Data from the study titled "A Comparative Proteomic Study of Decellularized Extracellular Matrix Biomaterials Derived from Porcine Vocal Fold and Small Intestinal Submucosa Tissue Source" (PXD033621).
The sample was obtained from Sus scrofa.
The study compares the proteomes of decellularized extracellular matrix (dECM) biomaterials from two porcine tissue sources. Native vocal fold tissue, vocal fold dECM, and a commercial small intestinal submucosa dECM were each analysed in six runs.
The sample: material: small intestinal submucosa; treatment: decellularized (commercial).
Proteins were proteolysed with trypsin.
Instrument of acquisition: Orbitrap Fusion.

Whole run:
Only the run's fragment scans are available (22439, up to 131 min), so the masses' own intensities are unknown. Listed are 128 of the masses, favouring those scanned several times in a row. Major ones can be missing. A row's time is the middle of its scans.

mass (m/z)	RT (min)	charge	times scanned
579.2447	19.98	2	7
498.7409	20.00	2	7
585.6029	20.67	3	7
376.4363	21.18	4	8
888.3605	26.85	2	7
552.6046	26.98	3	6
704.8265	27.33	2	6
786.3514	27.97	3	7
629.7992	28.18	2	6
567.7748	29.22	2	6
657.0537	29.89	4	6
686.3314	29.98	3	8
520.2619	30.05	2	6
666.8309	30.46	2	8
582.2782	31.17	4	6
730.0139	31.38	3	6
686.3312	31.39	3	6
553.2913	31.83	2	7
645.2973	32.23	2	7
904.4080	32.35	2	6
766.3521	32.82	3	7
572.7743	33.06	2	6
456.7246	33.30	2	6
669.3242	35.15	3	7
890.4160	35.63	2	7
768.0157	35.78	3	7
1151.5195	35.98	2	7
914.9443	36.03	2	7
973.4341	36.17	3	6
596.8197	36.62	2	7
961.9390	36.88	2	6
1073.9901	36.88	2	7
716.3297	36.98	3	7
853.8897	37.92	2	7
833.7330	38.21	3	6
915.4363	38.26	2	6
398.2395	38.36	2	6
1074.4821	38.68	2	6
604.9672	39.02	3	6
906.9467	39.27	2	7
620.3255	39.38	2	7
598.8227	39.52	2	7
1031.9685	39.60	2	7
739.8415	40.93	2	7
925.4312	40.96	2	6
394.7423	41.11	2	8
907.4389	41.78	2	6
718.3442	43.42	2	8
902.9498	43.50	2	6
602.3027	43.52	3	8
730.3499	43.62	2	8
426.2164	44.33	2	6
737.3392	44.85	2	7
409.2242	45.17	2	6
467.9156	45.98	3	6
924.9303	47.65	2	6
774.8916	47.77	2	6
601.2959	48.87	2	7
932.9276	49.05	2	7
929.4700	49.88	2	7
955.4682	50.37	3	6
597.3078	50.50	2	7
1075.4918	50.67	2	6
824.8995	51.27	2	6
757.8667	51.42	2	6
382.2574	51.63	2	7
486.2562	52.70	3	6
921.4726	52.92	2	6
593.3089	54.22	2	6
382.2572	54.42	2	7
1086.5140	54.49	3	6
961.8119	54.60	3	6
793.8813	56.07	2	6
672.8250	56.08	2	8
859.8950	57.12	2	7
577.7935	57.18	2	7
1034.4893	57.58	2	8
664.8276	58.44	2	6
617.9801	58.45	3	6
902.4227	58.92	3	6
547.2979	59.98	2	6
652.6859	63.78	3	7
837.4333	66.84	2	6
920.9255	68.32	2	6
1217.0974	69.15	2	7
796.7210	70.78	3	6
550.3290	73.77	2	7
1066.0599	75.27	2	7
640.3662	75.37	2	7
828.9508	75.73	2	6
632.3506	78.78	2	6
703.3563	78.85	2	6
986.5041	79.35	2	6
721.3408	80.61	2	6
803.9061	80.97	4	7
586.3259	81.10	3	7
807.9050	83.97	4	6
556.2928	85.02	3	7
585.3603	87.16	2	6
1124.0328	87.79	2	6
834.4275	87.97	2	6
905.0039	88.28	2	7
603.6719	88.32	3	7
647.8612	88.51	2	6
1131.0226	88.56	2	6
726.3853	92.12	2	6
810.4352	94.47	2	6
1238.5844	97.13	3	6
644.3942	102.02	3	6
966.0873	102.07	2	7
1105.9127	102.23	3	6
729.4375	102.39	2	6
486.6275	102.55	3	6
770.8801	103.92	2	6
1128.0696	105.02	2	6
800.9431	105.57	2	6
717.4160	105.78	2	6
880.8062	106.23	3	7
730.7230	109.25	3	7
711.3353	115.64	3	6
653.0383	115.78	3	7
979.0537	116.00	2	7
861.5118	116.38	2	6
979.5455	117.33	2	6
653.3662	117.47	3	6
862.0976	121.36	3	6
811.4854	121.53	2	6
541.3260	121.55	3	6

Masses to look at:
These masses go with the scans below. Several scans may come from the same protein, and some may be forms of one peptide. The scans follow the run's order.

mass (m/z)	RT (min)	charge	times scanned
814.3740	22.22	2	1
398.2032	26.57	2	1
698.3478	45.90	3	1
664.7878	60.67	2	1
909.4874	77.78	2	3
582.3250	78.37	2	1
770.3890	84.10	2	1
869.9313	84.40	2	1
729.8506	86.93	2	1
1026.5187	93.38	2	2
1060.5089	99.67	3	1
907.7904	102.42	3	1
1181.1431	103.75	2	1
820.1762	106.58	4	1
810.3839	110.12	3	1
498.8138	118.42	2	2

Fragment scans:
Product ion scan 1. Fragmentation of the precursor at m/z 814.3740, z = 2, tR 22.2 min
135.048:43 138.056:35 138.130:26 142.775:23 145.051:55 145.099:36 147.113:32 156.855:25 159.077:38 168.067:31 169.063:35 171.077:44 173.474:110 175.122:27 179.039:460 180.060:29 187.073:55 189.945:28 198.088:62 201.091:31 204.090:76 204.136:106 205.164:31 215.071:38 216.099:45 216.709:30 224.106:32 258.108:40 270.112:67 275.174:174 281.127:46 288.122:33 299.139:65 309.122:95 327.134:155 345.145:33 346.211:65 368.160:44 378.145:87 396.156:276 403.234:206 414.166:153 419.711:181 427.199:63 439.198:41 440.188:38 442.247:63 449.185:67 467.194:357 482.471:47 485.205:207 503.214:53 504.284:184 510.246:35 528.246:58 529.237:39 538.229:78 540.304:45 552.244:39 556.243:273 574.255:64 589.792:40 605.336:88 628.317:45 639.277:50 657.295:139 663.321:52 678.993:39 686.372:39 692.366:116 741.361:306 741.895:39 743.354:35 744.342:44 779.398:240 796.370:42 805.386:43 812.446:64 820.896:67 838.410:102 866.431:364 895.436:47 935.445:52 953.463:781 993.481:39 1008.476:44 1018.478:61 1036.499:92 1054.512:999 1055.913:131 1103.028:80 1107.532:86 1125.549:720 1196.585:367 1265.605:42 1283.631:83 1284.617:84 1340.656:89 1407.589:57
Candidates, best first:
  EGTGSAATSSSSTTGAAGK - 99%
Source protein: Eukaryotic translation initiation factor 3 subunit H (EIF3H, A0A8W4FGA3)
Peak identities: y12+ 1054.512, y11+ 953.463, y13+ 1125.549, y14+ 1196.585, y10+ 866.431, b7-H2O+ 556.243, y9+ 779.398, b6-H2O+ 485.205, y5+ 403.234, y6+ 504.284, y3+ 275.174, b4-H2O+ 327.134, b5-H2O+ 414.166, b8-H2O+ 657.295, y8+ 692.366, y2+ 204.136, y12-H2O+ 1036.499, y16+ 1340.656, y7+ 605.336, y13-H2O+ 1107.532, y15+ 1283.631, b3-H2O+ 270.112, y4+ 346.211, b7+ 574.255, int(GTG-H2O) 198.088, b2+ 187.073, b6+ 503.214, y11-H2O+ 935.445, int(GTG) 216.099, precursor-H2O++ 805.386, y15-H2O+ 1265.605, y14-H2O++ 589.792, a2+ 159.077, b2-H2O+ 169.063, b3+ 288.122, b4+ 345.145, y1+ 147.113

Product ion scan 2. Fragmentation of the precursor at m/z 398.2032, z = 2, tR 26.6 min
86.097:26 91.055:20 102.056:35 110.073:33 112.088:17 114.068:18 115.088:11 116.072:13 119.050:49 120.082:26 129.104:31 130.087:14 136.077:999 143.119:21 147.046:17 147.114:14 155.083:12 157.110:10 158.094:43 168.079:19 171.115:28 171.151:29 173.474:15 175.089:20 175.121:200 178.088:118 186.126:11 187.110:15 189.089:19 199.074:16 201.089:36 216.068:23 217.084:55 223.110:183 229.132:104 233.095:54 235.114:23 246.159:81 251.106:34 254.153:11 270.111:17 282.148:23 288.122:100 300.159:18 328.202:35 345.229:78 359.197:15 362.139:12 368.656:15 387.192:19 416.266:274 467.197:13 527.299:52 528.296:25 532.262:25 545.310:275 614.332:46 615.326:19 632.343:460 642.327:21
Candidates, best first:
  YSEAVAR - 99%
Source protein: Phosphoglycerate kinase 1 (PGK1, Q7SIB7)
Peak identities: imm(Y) 136.077, y6+ 632.343, y5+ 545.310, y4+ 416.266, y1+ 175.121, a2+ 223.110, y2-NH3+ 229.132, int(SEA) 288.122, y2+ 246.159, y3+ 345.229, int(SE) 217.084, b2-H2O+ 233.095, y5-H2O+ 527.299, y6-H2O+ 614.332, y1-NH3+ 158.094, int(EA) 201.089, y3-NH3+ 328.202, imm(E) 102.056, b2+ 251.106, int(AV) 171.115, int(EAV-H2O) 282.148, int(AV-CO) 143.119, int(SEAV) 387.192, int(SE-CO) 189.089, int(EAV) 300.159, int(SEA-H2O) 270.111, imm(R-NH3) 112.088, int(SE-H2O) 199.074, b3-H2O+ 362.139, y1-H2O+ 157.110

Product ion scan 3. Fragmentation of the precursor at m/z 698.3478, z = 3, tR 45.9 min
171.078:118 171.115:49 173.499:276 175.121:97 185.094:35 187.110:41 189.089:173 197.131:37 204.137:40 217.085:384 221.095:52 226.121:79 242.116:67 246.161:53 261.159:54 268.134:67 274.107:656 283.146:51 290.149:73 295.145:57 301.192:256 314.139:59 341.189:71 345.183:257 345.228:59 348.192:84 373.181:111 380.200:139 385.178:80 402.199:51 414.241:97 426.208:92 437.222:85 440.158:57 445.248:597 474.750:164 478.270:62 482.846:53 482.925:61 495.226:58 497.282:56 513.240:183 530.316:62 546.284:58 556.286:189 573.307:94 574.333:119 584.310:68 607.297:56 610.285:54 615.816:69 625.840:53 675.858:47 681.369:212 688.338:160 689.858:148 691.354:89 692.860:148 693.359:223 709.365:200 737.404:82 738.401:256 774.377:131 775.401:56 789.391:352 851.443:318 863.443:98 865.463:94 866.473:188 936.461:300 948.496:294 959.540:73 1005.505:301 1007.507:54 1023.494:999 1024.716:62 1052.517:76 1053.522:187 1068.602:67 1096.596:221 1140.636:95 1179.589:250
Candidates, best first:
  SPEAQPVPGPQGPP[Oxidation]GPP[Oxidation]GP[Oxidation]PGK - 50%
  SPEAQPVPGPQGPP[Oxidation]GPP[Oxidation]GPP[Oxidation]GK - 25%
These differ only in where the modification sits.
Source protein: Collagen alpha-1(XVIII) chain (COL18A1, A0A286ZIL9), if the peptide is right
Peak identities (best match): b8-NH3+ 789.391, y9+ 851.443, y11+ 1005.505, y10+ 948.496, y3+ 301.192, y8+ 738.401, y15++ iso1 693.359, y7+ 681.369, b7+ 709.365, b5+ 513.240, y10++ 474.750, y15++ 692.860, int(PGPQ) 380.200, b9+ 863.443, y4+ 414.241, int(PEAQ) 426.208, b7-H2O+ 691.354, int(PGPQG) 437.222, b4+ 385.178, y7++ 341.189, y13++ 615.816, y6+ 584.310, int(GPP[Oxidation]) 268.134, b3+ 314.139, b5-H2O+ 495.226, y13-NH3++ 607.297, b6+ 610.285, int(GPQ) 283.146, y2-NH3+ 187.110, y2+ 204.137, b2+ 185.094

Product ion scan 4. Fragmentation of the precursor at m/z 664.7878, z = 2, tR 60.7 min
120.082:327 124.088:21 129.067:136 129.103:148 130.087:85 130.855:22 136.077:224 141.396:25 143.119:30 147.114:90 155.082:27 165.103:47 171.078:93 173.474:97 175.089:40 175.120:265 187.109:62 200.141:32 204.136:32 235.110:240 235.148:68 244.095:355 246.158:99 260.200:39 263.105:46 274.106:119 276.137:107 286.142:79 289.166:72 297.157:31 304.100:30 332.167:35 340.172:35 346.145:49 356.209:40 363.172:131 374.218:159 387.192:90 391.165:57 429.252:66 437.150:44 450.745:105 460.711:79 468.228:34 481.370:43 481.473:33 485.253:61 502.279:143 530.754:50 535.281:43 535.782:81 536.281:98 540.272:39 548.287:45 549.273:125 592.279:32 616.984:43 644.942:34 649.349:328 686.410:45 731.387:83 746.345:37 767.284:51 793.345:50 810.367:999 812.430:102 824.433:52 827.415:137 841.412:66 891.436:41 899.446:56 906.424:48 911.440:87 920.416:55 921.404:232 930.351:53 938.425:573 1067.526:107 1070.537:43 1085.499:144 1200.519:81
Candidates, best first:
  GADFQC[Carboxymethyl]FQQAR - 99%
Source protein: Collagen alpha-1(XVIII) chain (COL18A1, A0A286ZIL9)
Peak identities: y6+ 810.367, y7+ 938.425, b3+ 244.095, y5+ 649.349, imm(F) 120.082, y1+ 175.120, int(DF-CO) 235.110, y7-NH3+ 921.404, y3+ 374.218, y8+ 1085.499, y4+ 502.279, b2+ 129.067, a4+ 363.172, int(FQ) 276.137, y2+ 246.158, y9+ 1200.519, y4-NH3+ 485.253, b4+ 391.165, y6-NH3+ 793.345, int(DF) 263.105, int(FQC[Carboxymethyl]) 437.150, y3-H2O+ 356.209

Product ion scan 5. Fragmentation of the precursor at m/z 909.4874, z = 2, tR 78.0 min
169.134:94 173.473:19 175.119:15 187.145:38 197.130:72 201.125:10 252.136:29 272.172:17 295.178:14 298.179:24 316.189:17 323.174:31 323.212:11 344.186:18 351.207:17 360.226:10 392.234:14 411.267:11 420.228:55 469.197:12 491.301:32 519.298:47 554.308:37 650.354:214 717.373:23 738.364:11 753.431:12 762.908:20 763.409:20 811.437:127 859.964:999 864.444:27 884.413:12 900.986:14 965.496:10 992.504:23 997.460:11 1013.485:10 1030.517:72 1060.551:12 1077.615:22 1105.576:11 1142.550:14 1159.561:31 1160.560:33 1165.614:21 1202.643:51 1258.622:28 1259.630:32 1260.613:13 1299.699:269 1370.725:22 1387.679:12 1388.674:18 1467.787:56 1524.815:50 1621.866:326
Candidates, best first:
  VPPGPAPPLQFYPQGPR - 99%
Source protein: Amine oxidase (A0A480YBM4)
Peak identities: y16++ 859.964, y15+ 1621.866, y11+ 1299.699, y11++ 650.354, y15++ 811.437, a2+ 169.134, b2+ 197.130, y13+ 1467.787, int(PPGPA) 420.228, y10+ 1202.643, y14+ 1524.815, b6+ 519.298, y5+ 554.308, a6+ 491.301, int(PGPA) 323.174, int(PPG) 252.136, y7+ 864.444, y6+ 717.373, y8+ 992.504, y12+ 1370.725, y14++ iso1 763.409, y14++ 762.908, y2+ 272.172, b4+ 351.207, y1+ 175.119, precursor-NH3++ 900.986, y9+ 1105.576, a4+ 323.212

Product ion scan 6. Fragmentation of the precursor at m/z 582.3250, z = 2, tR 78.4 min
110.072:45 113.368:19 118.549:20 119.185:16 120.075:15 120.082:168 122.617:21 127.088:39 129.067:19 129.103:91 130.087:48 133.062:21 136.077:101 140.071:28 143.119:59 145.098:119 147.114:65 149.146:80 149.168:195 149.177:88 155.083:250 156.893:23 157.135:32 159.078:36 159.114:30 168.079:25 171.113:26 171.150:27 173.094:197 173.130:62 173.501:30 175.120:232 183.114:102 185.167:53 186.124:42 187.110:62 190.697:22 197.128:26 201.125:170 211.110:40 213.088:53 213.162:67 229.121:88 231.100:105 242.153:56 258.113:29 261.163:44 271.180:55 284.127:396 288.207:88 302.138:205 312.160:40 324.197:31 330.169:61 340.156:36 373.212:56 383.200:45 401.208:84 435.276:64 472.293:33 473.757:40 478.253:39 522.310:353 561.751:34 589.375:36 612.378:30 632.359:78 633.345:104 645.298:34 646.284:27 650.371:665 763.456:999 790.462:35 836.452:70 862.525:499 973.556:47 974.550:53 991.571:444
Candidates, best first:
  ATEVLQSFLR - 99%
Source protein: Guanylate-binding protein 7 (LOC100155195, A0A4X1U9G3)
Peak identities: y6+ 763.456, y5+ 650.371, y7+ 862.525, y8+ 991.571, b3-H2O+ 284.127, y4+ 522.310, b2-H2O+ 155.083, y1+ 175.120, b3+ 302.138, b2+ 173.094, int(EV-CO) 201.125, imm(F) 120.082, a2+ 145.098, int(TE) 231.100, y5-NH3+ 633.345, int(EV) 229.121, y2+ 288.207, b4+ 401.208, y5-H2O+ 632.359, int(VL) 213.162, y3+ 435.276, int(TEV) 330.169, int(LQ) 242.153, a4+ 373.212, y2-NH3+ 271.180, int(TE-H2O) 213.088, y8-NH3+ 974.550, int(VL-CO) 185.167, y8-H2O+ 973.556, b4-H2O+ 383.200, int(FL) 261.163, int(EV-H2O) 211.110, int(TEV-H2O) 312.160

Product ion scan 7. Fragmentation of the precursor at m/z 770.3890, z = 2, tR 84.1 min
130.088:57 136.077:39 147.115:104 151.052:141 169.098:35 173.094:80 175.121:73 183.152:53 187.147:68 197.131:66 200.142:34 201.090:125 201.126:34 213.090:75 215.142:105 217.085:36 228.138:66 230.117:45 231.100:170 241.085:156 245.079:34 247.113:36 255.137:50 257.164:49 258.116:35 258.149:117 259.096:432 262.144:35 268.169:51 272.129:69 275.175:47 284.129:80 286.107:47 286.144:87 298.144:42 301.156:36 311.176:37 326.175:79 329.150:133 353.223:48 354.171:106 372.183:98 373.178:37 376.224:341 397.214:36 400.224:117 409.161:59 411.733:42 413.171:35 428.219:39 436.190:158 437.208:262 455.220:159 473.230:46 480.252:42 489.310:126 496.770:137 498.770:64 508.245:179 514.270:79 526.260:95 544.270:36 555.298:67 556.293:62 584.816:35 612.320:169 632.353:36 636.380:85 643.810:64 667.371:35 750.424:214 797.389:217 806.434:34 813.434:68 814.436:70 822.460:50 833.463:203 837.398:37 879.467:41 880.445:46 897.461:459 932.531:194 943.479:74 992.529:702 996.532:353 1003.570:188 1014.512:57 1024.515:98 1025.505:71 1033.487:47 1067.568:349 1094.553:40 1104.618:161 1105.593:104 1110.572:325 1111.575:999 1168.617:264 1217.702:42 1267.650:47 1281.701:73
Candidates, best first:
  EELTAVM[Oxidation]NFLTQK - 99%
Source protein: Amine oxidase (A0A480YBM4)
Peak identities: y7+ 897.461, b2+ 259.096, y8+ 996.532, y9+ 1067.568, y3+ 376.224, y10+ 1168.617, y6+ 750.424, y7-CH4SO+ 833.463, y8-CH4SO+ 932.531, y9-CH4SO+ 1003.570, a2+ 231.100, y10-CH4SO+ 1104.618, b4-H2O+ 455.220, b2-H2O+ 241.085, y4+ 489.310, y2-NH3+ 258.149, b3-H2O+ 354.171, y1+ 147.115, b3+ 372.183, b5-H2O+ 526.260, y5+ 636.380, y11+ 1281.701, y8++ 498.770, int(M[Oxidation]NF) 409.161, y1-NH3+ 130.088, y2-H2O+ 257.164, y2+ 275.175, b9-H2O+ 1033.487, b4+ 473.230, y7-NH3+ 880.445, y11-CH4SO+ 1217.702, y11-H2O++ 632.353, b5+ 544.270, y10++ 584.816

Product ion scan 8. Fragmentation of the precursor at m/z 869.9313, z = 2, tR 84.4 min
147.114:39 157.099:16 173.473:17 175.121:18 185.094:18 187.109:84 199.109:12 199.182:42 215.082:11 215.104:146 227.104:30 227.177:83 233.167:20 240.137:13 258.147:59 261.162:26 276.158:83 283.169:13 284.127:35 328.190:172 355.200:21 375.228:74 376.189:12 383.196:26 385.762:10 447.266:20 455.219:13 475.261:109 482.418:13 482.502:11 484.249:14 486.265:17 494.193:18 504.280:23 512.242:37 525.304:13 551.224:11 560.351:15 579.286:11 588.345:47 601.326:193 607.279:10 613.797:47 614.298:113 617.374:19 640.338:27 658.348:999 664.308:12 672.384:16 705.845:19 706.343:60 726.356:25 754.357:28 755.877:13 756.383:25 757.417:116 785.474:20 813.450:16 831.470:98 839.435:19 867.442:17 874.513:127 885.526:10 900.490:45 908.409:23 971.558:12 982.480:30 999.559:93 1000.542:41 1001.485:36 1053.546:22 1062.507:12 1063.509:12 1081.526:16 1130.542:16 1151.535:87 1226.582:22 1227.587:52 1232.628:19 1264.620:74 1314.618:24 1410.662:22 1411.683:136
Candidates, best first:
  DVLFLKDC[Trioxidation]VGPEVEK - 90%
Source protein: Phosphoglycerate kinase 1 (PGK1, Q7SIB7)
Peak identities: y6+ 658.348, y5+ 601.326, b3+ 328.190, b2+ 215.104, y12+ 1411.683, y7+ 757.417, b4+ 475.261, b7+ 831.470, y10+ 1151.535, a2+ 187.109, y2+ 276.158, y3+ 375.228, y11+ 1264.620, y12++ 706.343, y2-H2O+ 258.147, b5+ 588.345, y1+ 147.114, int(GPE) 284.127, int(PE) 227.104, y6-H2O+ 640.338, int(VGPE) 383.196, int(LF) 261.162, y8+ 908.409, a4+ 447.266, int(LF-CO) 233.167, int(KDC[Trioxidation]V) 494.193, y4-H2O+ 486.265, b9+ 1081.526, b7-H2O+ 813.450, int(VG) 157.099, a5+ 560.351, int(PEVE) 455.219, int(PE-CO) 199.109

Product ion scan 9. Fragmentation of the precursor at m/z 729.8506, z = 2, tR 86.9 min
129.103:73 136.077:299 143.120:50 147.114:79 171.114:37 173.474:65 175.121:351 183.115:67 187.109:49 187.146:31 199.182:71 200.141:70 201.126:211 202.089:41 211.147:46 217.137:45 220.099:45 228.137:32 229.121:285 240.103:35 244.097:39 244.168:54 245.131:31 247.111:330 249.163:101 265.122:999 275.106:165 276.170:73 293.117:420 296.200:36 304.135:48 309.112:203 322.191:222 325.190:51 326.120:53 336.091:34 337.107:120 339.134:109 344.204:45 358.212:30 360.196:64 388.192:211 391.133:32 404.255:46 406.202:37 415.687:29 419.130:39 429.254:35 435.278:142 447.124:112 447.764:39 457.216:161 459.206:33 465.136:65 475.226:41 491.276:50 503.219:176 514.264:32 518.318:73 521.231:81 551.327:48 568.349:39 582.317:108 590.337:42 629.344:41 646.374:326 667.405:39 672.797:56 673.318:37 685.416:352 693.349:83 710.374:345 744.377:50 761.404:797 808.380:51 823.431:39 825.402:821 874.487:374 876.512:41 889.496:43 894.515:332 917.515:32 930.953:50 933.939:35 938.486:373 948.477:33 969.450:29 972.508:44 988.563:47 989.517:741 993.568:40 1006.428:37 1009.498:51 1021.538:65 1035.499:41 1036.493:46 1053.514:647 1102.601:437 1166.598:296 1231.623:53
Candidates, best first:
  EYLDIDQM[Oxidation]IFR - 99%
Source protein: Amine oxidase (A0A480YBM4)
Peak identities: a2+ 265.122, y6+ 825.402, y6-CH4SO+ 761.404, y8-CH4SO+ 989.517, y8+ 1053.514, y9-CH4SO+ 1102.601, b2+ 293.117, y7-CH4SO+ 874.487, y7+ 938.486, y1+ 175.121, y5+ 710.374, y5-CH4SO+ 646.374, imm(Y) 136.077, y9+ 1166.598, int(LD) 229.121, y2+ 322.191, int(LD-CO) 201.126, b3-H2O+ 388.192, b4-H2O+ 503.219, b2-H2O+ 275.106, y3+ 435.278, y4+ 582.317, y5-NH3+ 693.349, b4+ 521.231, y4-CH4SO+ 518.318, y6-NH3+ 808.380, y8-NH3+ 1036.493, y8-H2O+ 1035.499, int(DQ) 244.097, b8-H2O+ 1006.428, b3+ 406.202, int(DQM[Oxidation]) 391.133

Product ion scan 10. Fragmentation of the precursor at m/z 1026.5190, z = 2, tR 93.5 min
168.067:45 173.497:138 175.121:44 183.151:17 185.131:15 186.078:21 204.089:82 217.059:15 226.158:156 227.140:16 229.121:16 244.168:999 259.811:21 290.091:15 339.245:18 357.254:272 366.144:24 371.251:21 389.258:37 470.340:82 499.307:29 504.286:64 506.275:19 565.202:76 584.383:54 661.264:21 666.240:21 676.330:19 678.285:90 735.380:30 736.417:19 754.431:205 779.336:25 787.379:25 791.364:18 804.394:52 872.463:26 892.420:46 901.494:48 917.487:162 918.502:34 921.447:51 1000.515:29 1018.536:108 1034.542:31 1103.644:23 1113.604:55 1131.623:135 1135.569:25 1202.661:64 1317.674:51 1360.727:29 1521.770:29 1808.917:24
Candidates, best first:
  KFLDGNELTLADC[Trioxidation]NLLPK - 90%
Source protein: Chloride intracellular channel protein (CLIC1, A0A8D2BPX7)
Peak identities: y2+ 244.168, y3+ 357.254, b8+ 917.487, y2-H2O+ 226.158, b10+ 1131.623, b9+ 1018.536, y4+ 470.340, b11+ 1202.661, b4+ 504.286, b10-H2O+ 1113.604, y5+ 584.383, b7+ 804.394, b12+ 1317.674, y8+ 921.447, b3+ 389.258, y9+ 1034.542, y6+ 735.380, b9-H2O+ 1000.515, b7-NH3+ 787.379, y10+ 1135.569, b16+ 1808.917, b3-H2O+ 371.251, y3-H2O+ 339.245, y2-NH3+ 227.140, int(LD) 229.121, int(LA) 185.131

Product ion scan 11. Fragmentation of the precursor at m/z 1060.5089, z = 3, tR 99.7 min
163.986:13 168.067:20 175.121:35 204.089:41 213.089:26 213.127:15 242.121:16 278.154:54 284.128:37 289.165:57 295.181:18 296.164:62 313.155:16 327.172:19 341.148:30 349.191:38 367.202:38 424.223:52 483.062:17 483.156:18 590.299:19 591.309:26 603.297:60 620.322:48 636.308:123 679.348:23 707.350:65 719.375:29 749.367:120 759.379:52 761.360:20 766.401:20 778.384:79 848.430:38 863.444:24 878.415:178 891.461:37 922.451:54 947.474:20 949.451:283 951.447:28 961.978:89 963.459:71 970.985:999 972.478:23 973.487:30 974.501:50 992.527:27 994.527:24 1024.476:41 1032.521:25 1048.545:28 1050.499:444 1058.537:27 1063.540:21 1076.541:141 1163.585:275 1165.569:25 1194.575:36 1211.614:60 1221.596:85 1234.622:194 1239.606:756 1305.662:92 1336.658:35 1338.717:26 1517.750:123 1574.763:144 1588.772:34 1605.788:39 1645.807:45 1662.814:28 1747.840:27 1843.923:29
Candidates, best first:
  KSDLFQEDLYPPTAGPDAALTAEEW[Dioxidation]LGGR - 90%
Source protein: Coronin (A0A8D1TNK4)
Peak identities: y19++ 970.985, b10+ 1239.606, y9+ 1050.499, y8+ 949.451, y10+ 1163.585, y11+ 1234.622, y7+ 878.415, y15+ 1574.763, b9+ 1076.541, y14+ 1517.750, y6+ 749.367, y12+ 1305.662, y19-H2O++ 961.978, b10-H2O+ 1221.596, b8+ 963.459, b5++ 296.164, y5-NH3+ 603.297, a10+ 1211.614, y3+ 289.165, y18++ 922.451, int(PPTAG) 424.223, y14++ 759.379, y5+ 620.322, y16+ 1645.807, b14+ 1605.788, int(PPTA) 367.202, b7+ 848.430, int(PDA) 284.128, y1+ 175.121, b11+ 1336.658, b14-NH3+ 1588.772, b18++ 973.487, int(AGPD) 341.148, b6+ 719.375, y18+ 1843.923, b15+ 1662.814, a9+ 1048.545, b9-H2O+ 1058.537, int(PD) 213.089, int(PTAG) 327.172, b3-H2O+ 313.155

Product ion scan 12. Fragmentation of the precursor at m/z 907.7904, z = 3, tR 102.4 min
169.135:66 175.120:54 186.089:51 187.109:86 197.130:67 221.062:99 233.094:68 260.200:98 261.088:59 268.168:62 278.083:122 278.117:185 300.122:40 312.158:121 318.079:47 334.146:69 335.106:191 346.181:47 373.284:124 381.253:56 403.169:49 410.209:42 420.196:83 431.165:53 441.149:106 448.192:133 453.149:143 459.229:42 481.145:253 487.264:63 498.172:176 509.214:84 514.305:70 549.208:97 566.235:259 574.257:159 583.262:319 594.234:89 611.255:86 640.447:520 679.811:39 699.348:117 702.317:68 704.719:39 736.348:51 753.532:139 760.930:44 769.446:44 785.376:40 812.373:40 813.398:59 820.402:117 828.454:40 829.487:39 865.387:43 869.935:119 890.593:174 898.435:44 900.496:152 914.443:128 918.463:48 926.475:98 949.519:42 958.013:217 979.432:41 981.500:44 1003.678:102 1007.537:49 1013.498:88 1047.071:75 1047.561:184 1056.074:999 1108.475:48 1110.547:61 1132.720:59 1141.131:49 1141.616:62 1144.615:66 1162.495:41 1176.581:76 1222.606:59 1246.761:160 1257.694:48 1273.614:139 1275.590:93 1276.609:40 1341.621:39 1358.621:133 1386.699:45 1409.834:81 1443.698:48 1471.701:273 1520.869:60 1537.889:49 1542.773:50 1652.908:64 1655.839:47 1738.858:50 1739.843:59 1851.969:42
Candidates, best first:
  YNM[Dioxidation]GLPVDFDQYNELHLPAVILK - 90%
Source protein: Rho GTPase activating protein 1 (ARHGAP1, A0A287AZG0)
Peak identities: y18++ 1056.074, y6+ 640.447, a5+ 583.262, b4-NH3+ 481.145, y16++ 958.013, int(NM[Dioxidation]G) 335.106, b2+ 278.117, y18-NH3++ 1047.561, b4+ 498.172, y8+ 890.593, y11+ 1246.761, int(PVDFD) 574.257, y15++ 900.496, y7+ 753.532, int(NM[Dioxidation]GL) 448.192, y3+ 373.284, int(NM[Dioxidation]) 278.083, int(PVD) 312.158, b3+ 441.149, y9+ 1003.678, int(M[Dioxidation]G) 221.062, y2+ 260.200, b5-NH3+ 594.234, b5+ 611.255, y12+ 1409.834, y18-H2O++ 1047.071, int(M[Dioxidation]GL) 334.146, int(PVDFDQ) 702.317, int(PV) 197.130, int(PV-CO) 169.135, y14+ 1652.908, int(GLP) 268.168, y13-NH3+ 1520.869, y10+ 1132.720, b21-H2O++ 1222.606, b2-NH3+ 261.088, int(LPAV) 381.253, y13+ 1537.889, y17++ 1007.537, y20++ 1141.131, y13++ 769.446, y13-NH3++ 760.930, int(PVDF) 459.229

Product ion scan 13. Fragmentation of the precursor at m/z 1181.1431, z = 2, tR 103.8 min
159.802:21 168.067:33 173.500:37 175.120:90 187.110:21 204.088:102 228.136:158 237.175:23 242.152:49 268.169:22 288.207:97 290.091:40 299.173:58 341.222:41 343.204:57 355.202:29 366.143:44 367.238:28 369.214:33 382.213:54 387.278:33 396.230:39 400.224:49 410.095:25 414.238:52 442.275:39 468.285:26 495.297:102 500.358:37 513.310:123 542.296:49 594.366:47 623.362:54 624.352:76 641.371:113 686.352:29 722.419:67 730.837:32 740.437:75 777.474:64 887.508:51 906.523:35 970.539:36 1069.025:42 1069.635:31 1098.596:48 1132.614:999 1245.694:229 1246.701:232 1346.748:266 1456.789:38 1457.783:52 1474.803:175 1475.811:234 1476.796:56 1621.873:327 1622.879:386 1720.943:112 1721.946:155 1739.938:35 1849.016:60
Candidates, best first:
  VQATLQVFQTLPEENYLVLR - 99%
Source protein: Rho GTPase activating protein 1 (ARHGAP1, A0A287AZG0)
Peak identities: y9+ 1132.614, y13+ iso1 1622.879, y13+ 1621.873, y11+ 1346.748, y12+ iso1 1475.811, y10+ iso1 1246.701, y10+ 1245.694, y12+ 1474.803, b2+ 228.136, y14+ iso1 1721.946, b5+ 513.310, b6+ 641.371, y14+ 1720.943, b5-H2O+ 495.297, y2+ 288.207, y1+ 175.120, b7+ 740.437, b7-H2O+ 722.419, y6+ 777.474, y15+ 1849.016, b3+ 299.173, int(TLQ) 343.204, b6-H2O+ 623.362, b4-H2O+ 382.213, int(QATL) 414.238, y12-NH3+ 1457.783, b8+ 887.508, int(LQ) 242.152, b4+ 400.224, b10-H2O+ 1098.596, int(LQV) 341.222, y12-H2O+ 1456.789, y4+ 500.358, y7+ 906.523, y3+ 387.278

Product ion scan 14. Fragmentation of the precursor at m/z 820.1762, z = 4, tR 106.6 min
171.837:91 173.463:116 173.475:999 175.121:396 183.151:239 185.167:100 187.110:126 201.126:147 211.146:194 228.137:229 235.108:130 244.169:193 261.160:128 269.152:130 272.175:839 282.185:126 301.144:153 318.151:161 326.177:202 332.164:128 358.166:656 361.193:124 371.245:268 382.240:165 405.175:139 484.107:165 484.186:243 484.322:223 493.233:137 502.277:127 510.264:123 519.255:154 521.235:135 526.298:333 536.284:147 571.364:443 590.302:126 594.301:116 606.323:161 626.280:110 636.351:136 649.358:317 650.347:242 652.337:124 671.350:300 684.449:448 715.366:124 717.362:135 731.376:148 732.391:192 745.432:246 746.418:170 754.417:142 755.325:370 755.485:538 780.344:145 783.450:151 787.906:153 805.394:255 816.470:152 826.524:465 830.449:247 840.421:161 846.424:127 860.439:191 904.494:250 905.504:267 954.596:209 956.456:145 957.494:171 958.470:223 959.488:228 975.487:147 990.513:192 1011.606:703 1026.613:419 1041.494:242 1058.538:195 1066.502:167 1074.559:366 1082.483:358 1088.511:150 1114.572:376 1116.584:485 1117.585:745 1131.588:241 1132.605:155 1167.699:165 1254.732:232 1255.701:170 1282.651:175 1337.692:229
Candidates, best first:
  QVALVHDPDVGPAYEFDGISGVGQAALSLVPR - 99%
Source protein: Collagen alpha-1(XVIII) chain (COL18A1, A0A286ZIL9)
Peak identities: y2+ 272.175, y10+ 1011.606, y7+ 755.485, y8+ 826.524, y6+ 684.449, y5+ 571.364, y1+ 175.121, b11-NH3+ 1114.572, b10+ 1074.559, y3+ 371.245, b13++ 650.347, b11+ 1131.588, y13+ 1254.732, b2+ 228.137, b9-NH3+ 958.470, b13-NH3+ 1282.651, b9-H2O+ 957.494, y12+ 1167.699, int(PAY) 332.164

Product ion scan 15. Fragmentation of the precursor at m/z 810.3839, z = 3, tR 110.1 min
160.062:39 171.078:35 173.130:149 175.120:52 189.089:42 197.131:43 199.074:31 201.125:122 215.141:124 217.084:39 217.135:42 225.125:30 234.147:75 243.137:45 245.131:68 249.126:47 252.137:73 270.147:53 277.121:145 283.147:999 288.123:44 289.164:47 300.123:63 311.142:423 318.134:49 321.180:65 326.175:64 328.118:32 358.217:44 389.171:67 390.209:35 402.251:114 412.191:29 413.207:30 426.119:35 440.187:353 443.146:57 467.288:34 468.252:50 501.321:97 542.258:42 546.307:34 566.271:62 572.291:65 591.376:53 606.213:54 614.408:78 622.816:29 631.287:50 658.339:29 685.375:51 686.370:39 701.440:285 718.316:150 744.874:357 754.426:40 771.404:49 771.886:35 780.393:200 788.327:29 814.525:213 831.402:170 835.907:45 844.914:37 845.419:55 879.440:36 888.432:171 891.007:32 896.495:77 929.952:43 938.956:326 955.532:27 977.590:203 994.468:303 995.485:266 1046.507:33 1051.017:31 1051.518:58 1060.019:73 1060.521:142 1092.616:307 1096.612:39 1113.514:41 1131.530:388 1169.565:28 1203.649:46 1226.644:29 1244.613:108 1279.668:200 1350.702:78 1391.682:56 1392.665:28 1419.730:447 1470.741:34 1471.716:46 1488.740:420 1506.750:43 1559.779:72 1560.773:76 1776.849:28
Candidates, best first:
  YFEITSEAPFLHYLSM[Dioxidation]FSSK - 90%
Source protein: Coronin (A0A8D1TNK4)
Peak identities: a2+ 283.147, b2+ 311.142, y12+ 1488.740, y9+ 1131.530, y12++ 744.874, b3+ 440.187, y16++ 938.956, y8+ 994.468, y13++ 780.393, y15++ 888.432, y7+ 831.402, y6+ 718.316, int(LS-CO) 173.130, int(FE) 277.121, y18++ iso1 1060.521, int(IT) 215.141, int(LS) 201.125, y10+ 1244.613, y13+ iso1 1560.773, y2+ 234.147, y18++ 1060.019, y13+ 1559.779, int(PF) 245.131, int(TSEA) 389.171, y3+ 321.180, int(TSE-H2O) 300.123, y9++ 566.271, y18-H2O++ iso1 1051.518, y11+ 1391.682, y14++ iso1 845.419, y4+ 468.252, y5+ 631.287, int(TSE) 318.134, int(FE-CO) 249.126, y12-NH3+ 1471.716, y14-H2O++ 835.907, int(EI) 243.137, int(SEA) 288.123, int(PFL) 358.217, int(IT-H2O) 197.131, y16-H2O++ 929.952, int(PF-CO) 217.135, int(TS) 189.089, y9-H2O+ 1113.514, int(SE) 217.084, y14++ 844.914, int(FEI) 390.209, int(TS-H2O) 171.078, y13-NH3++ 771.886, y12-H2O+ 1470.741, y18-H2O++ 1051.017, int(SE-H2O) 199.074, int(EI-H2O) 225.125, y10++ 622.816, int(PFLHY) 658.339, a3+ 412.191

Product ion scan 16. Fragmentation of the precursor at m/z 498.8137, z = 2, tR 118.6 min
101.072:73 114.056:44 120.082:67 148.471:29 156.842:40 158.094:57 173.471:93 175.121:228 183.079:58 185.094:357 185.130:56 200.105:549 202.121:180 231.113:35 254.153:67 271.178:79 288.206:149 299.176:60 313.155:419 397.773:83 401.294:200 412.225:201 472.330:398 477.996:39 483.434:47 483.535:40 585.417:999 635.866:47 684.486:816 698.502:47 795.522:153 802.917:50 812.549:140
Candidates, best first:
  [Acetyl]-AAQVLALLR - 99%
Source protein: 26S proteasome non-ATPase regulatory subunit 5 (PSMD5, A0A4X1UT36)
Peak identities: y5+ 585.417, y6+ 684.486, int(AQ) 200.105, b3+ 313.155, y4+ 472.330, b2+ 185.094, y1+ 175.121, b4+ 412.225, y3+ 401.294, y7-NH3+ 795.522, y2+ 288.206, y7+ 812.549, y2-NH3+ 271.178, imm(Q) 101.072, int(AQV) 299.176, y1-NH3+ 158.094, int(LA) 185.130, b1+ 114.056

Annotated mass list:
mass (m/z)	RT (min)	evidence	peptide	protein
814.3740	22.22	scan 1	EGTGSAATSSSSTTGAAGK	EIF3H
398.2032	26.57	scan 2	YSEAVAR	PGK1
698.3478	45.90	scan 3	SPEAQPVPGPQGPP[Oxidation]GPP[Oxidation]GP[Oxidation]PGK (only a guess)	COL18A1, if the peptide is right
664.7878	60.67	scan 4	GADFQC[Carboxymethyl]FQQAR	COL18A1
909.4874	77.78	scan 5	VPPGPAPPLQFYPQGPR	Amine oxidase (A0A480YBM4)
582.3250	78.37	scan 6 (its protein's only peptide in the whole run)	ATEVLQSFLR	Guanylate-binding protein 7 (A0A4X1U9G3) (rests on one peptide)
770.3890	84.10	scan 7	EELTAVM[Oxidation]NFLTQK	Amine oxidase (A0A480YBM4)
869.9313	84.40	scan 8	DVLFLKDC[Trioxidation]VGPEVEK	PGK1
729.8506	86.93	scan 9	EYLDIDQM[Oxidation]IFR	Amine oxidase (A0A480YBM4)
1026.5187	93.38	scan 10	KFLDGNELTLADC[Trioxidation]NLLPK	CLIC1
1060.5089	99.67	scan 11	KSDLFQEDLYPPTAGPDAALTAEEW[Dioxidation]LGGR	Coronin (A0A8D1TNK4)
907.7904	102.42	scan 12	YNM[Dioxidation]GLPVDFDQYNELHLPAVILK	ARHGAP1
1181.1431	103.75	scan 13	VQATLQVFQTLPEENYLVLR	ARHGAP1
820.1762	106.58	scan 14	QVALVHDPDVGPAYEFDGISGVGQAALSLVPR	COL18A1
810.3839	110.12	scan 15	YFEITSEAPFLHYLSM[Dioxidation]FSSK	Coronin (A0A8D1TNK4)
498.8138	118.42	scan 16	[Acetyl]-AAQVLALLR	PSMD5

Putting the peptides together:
- Scans 2 and 8: 2 peptides of Phosphoglycerate kinase 1 (PGK1, Q7SIB7). These scans cover residues 92-106 and 324-330 of its 417 residues.
- Scans 4 and 14: 2 peptides of Collagen alpha-1(XVIII) chain (COL18A1, A0A286ZIL9). These scans cover residues 480-511 and 1599-1609 of its 1755 residues. Scan 3 may belong here too.
- Scans 5, 7 and 9: 3 peptides of Amine oxidase (A0A480YBM4). These scans cover residues 118-130, 227-237 and 358-374 of its 815 residues.
- Scans 11 and 15: 2 peptides of Coronin (A0A8D1TNK4). These scans cover residues 327-346 and 388-416 of its 494 residues.
- Scans 12 and 13: 2 peptides of Rho GTPase activating protein 1 (ARHGAP1, A0A287AZG0). These scans cover residues 308-330 and 361-380 of its 450 residues.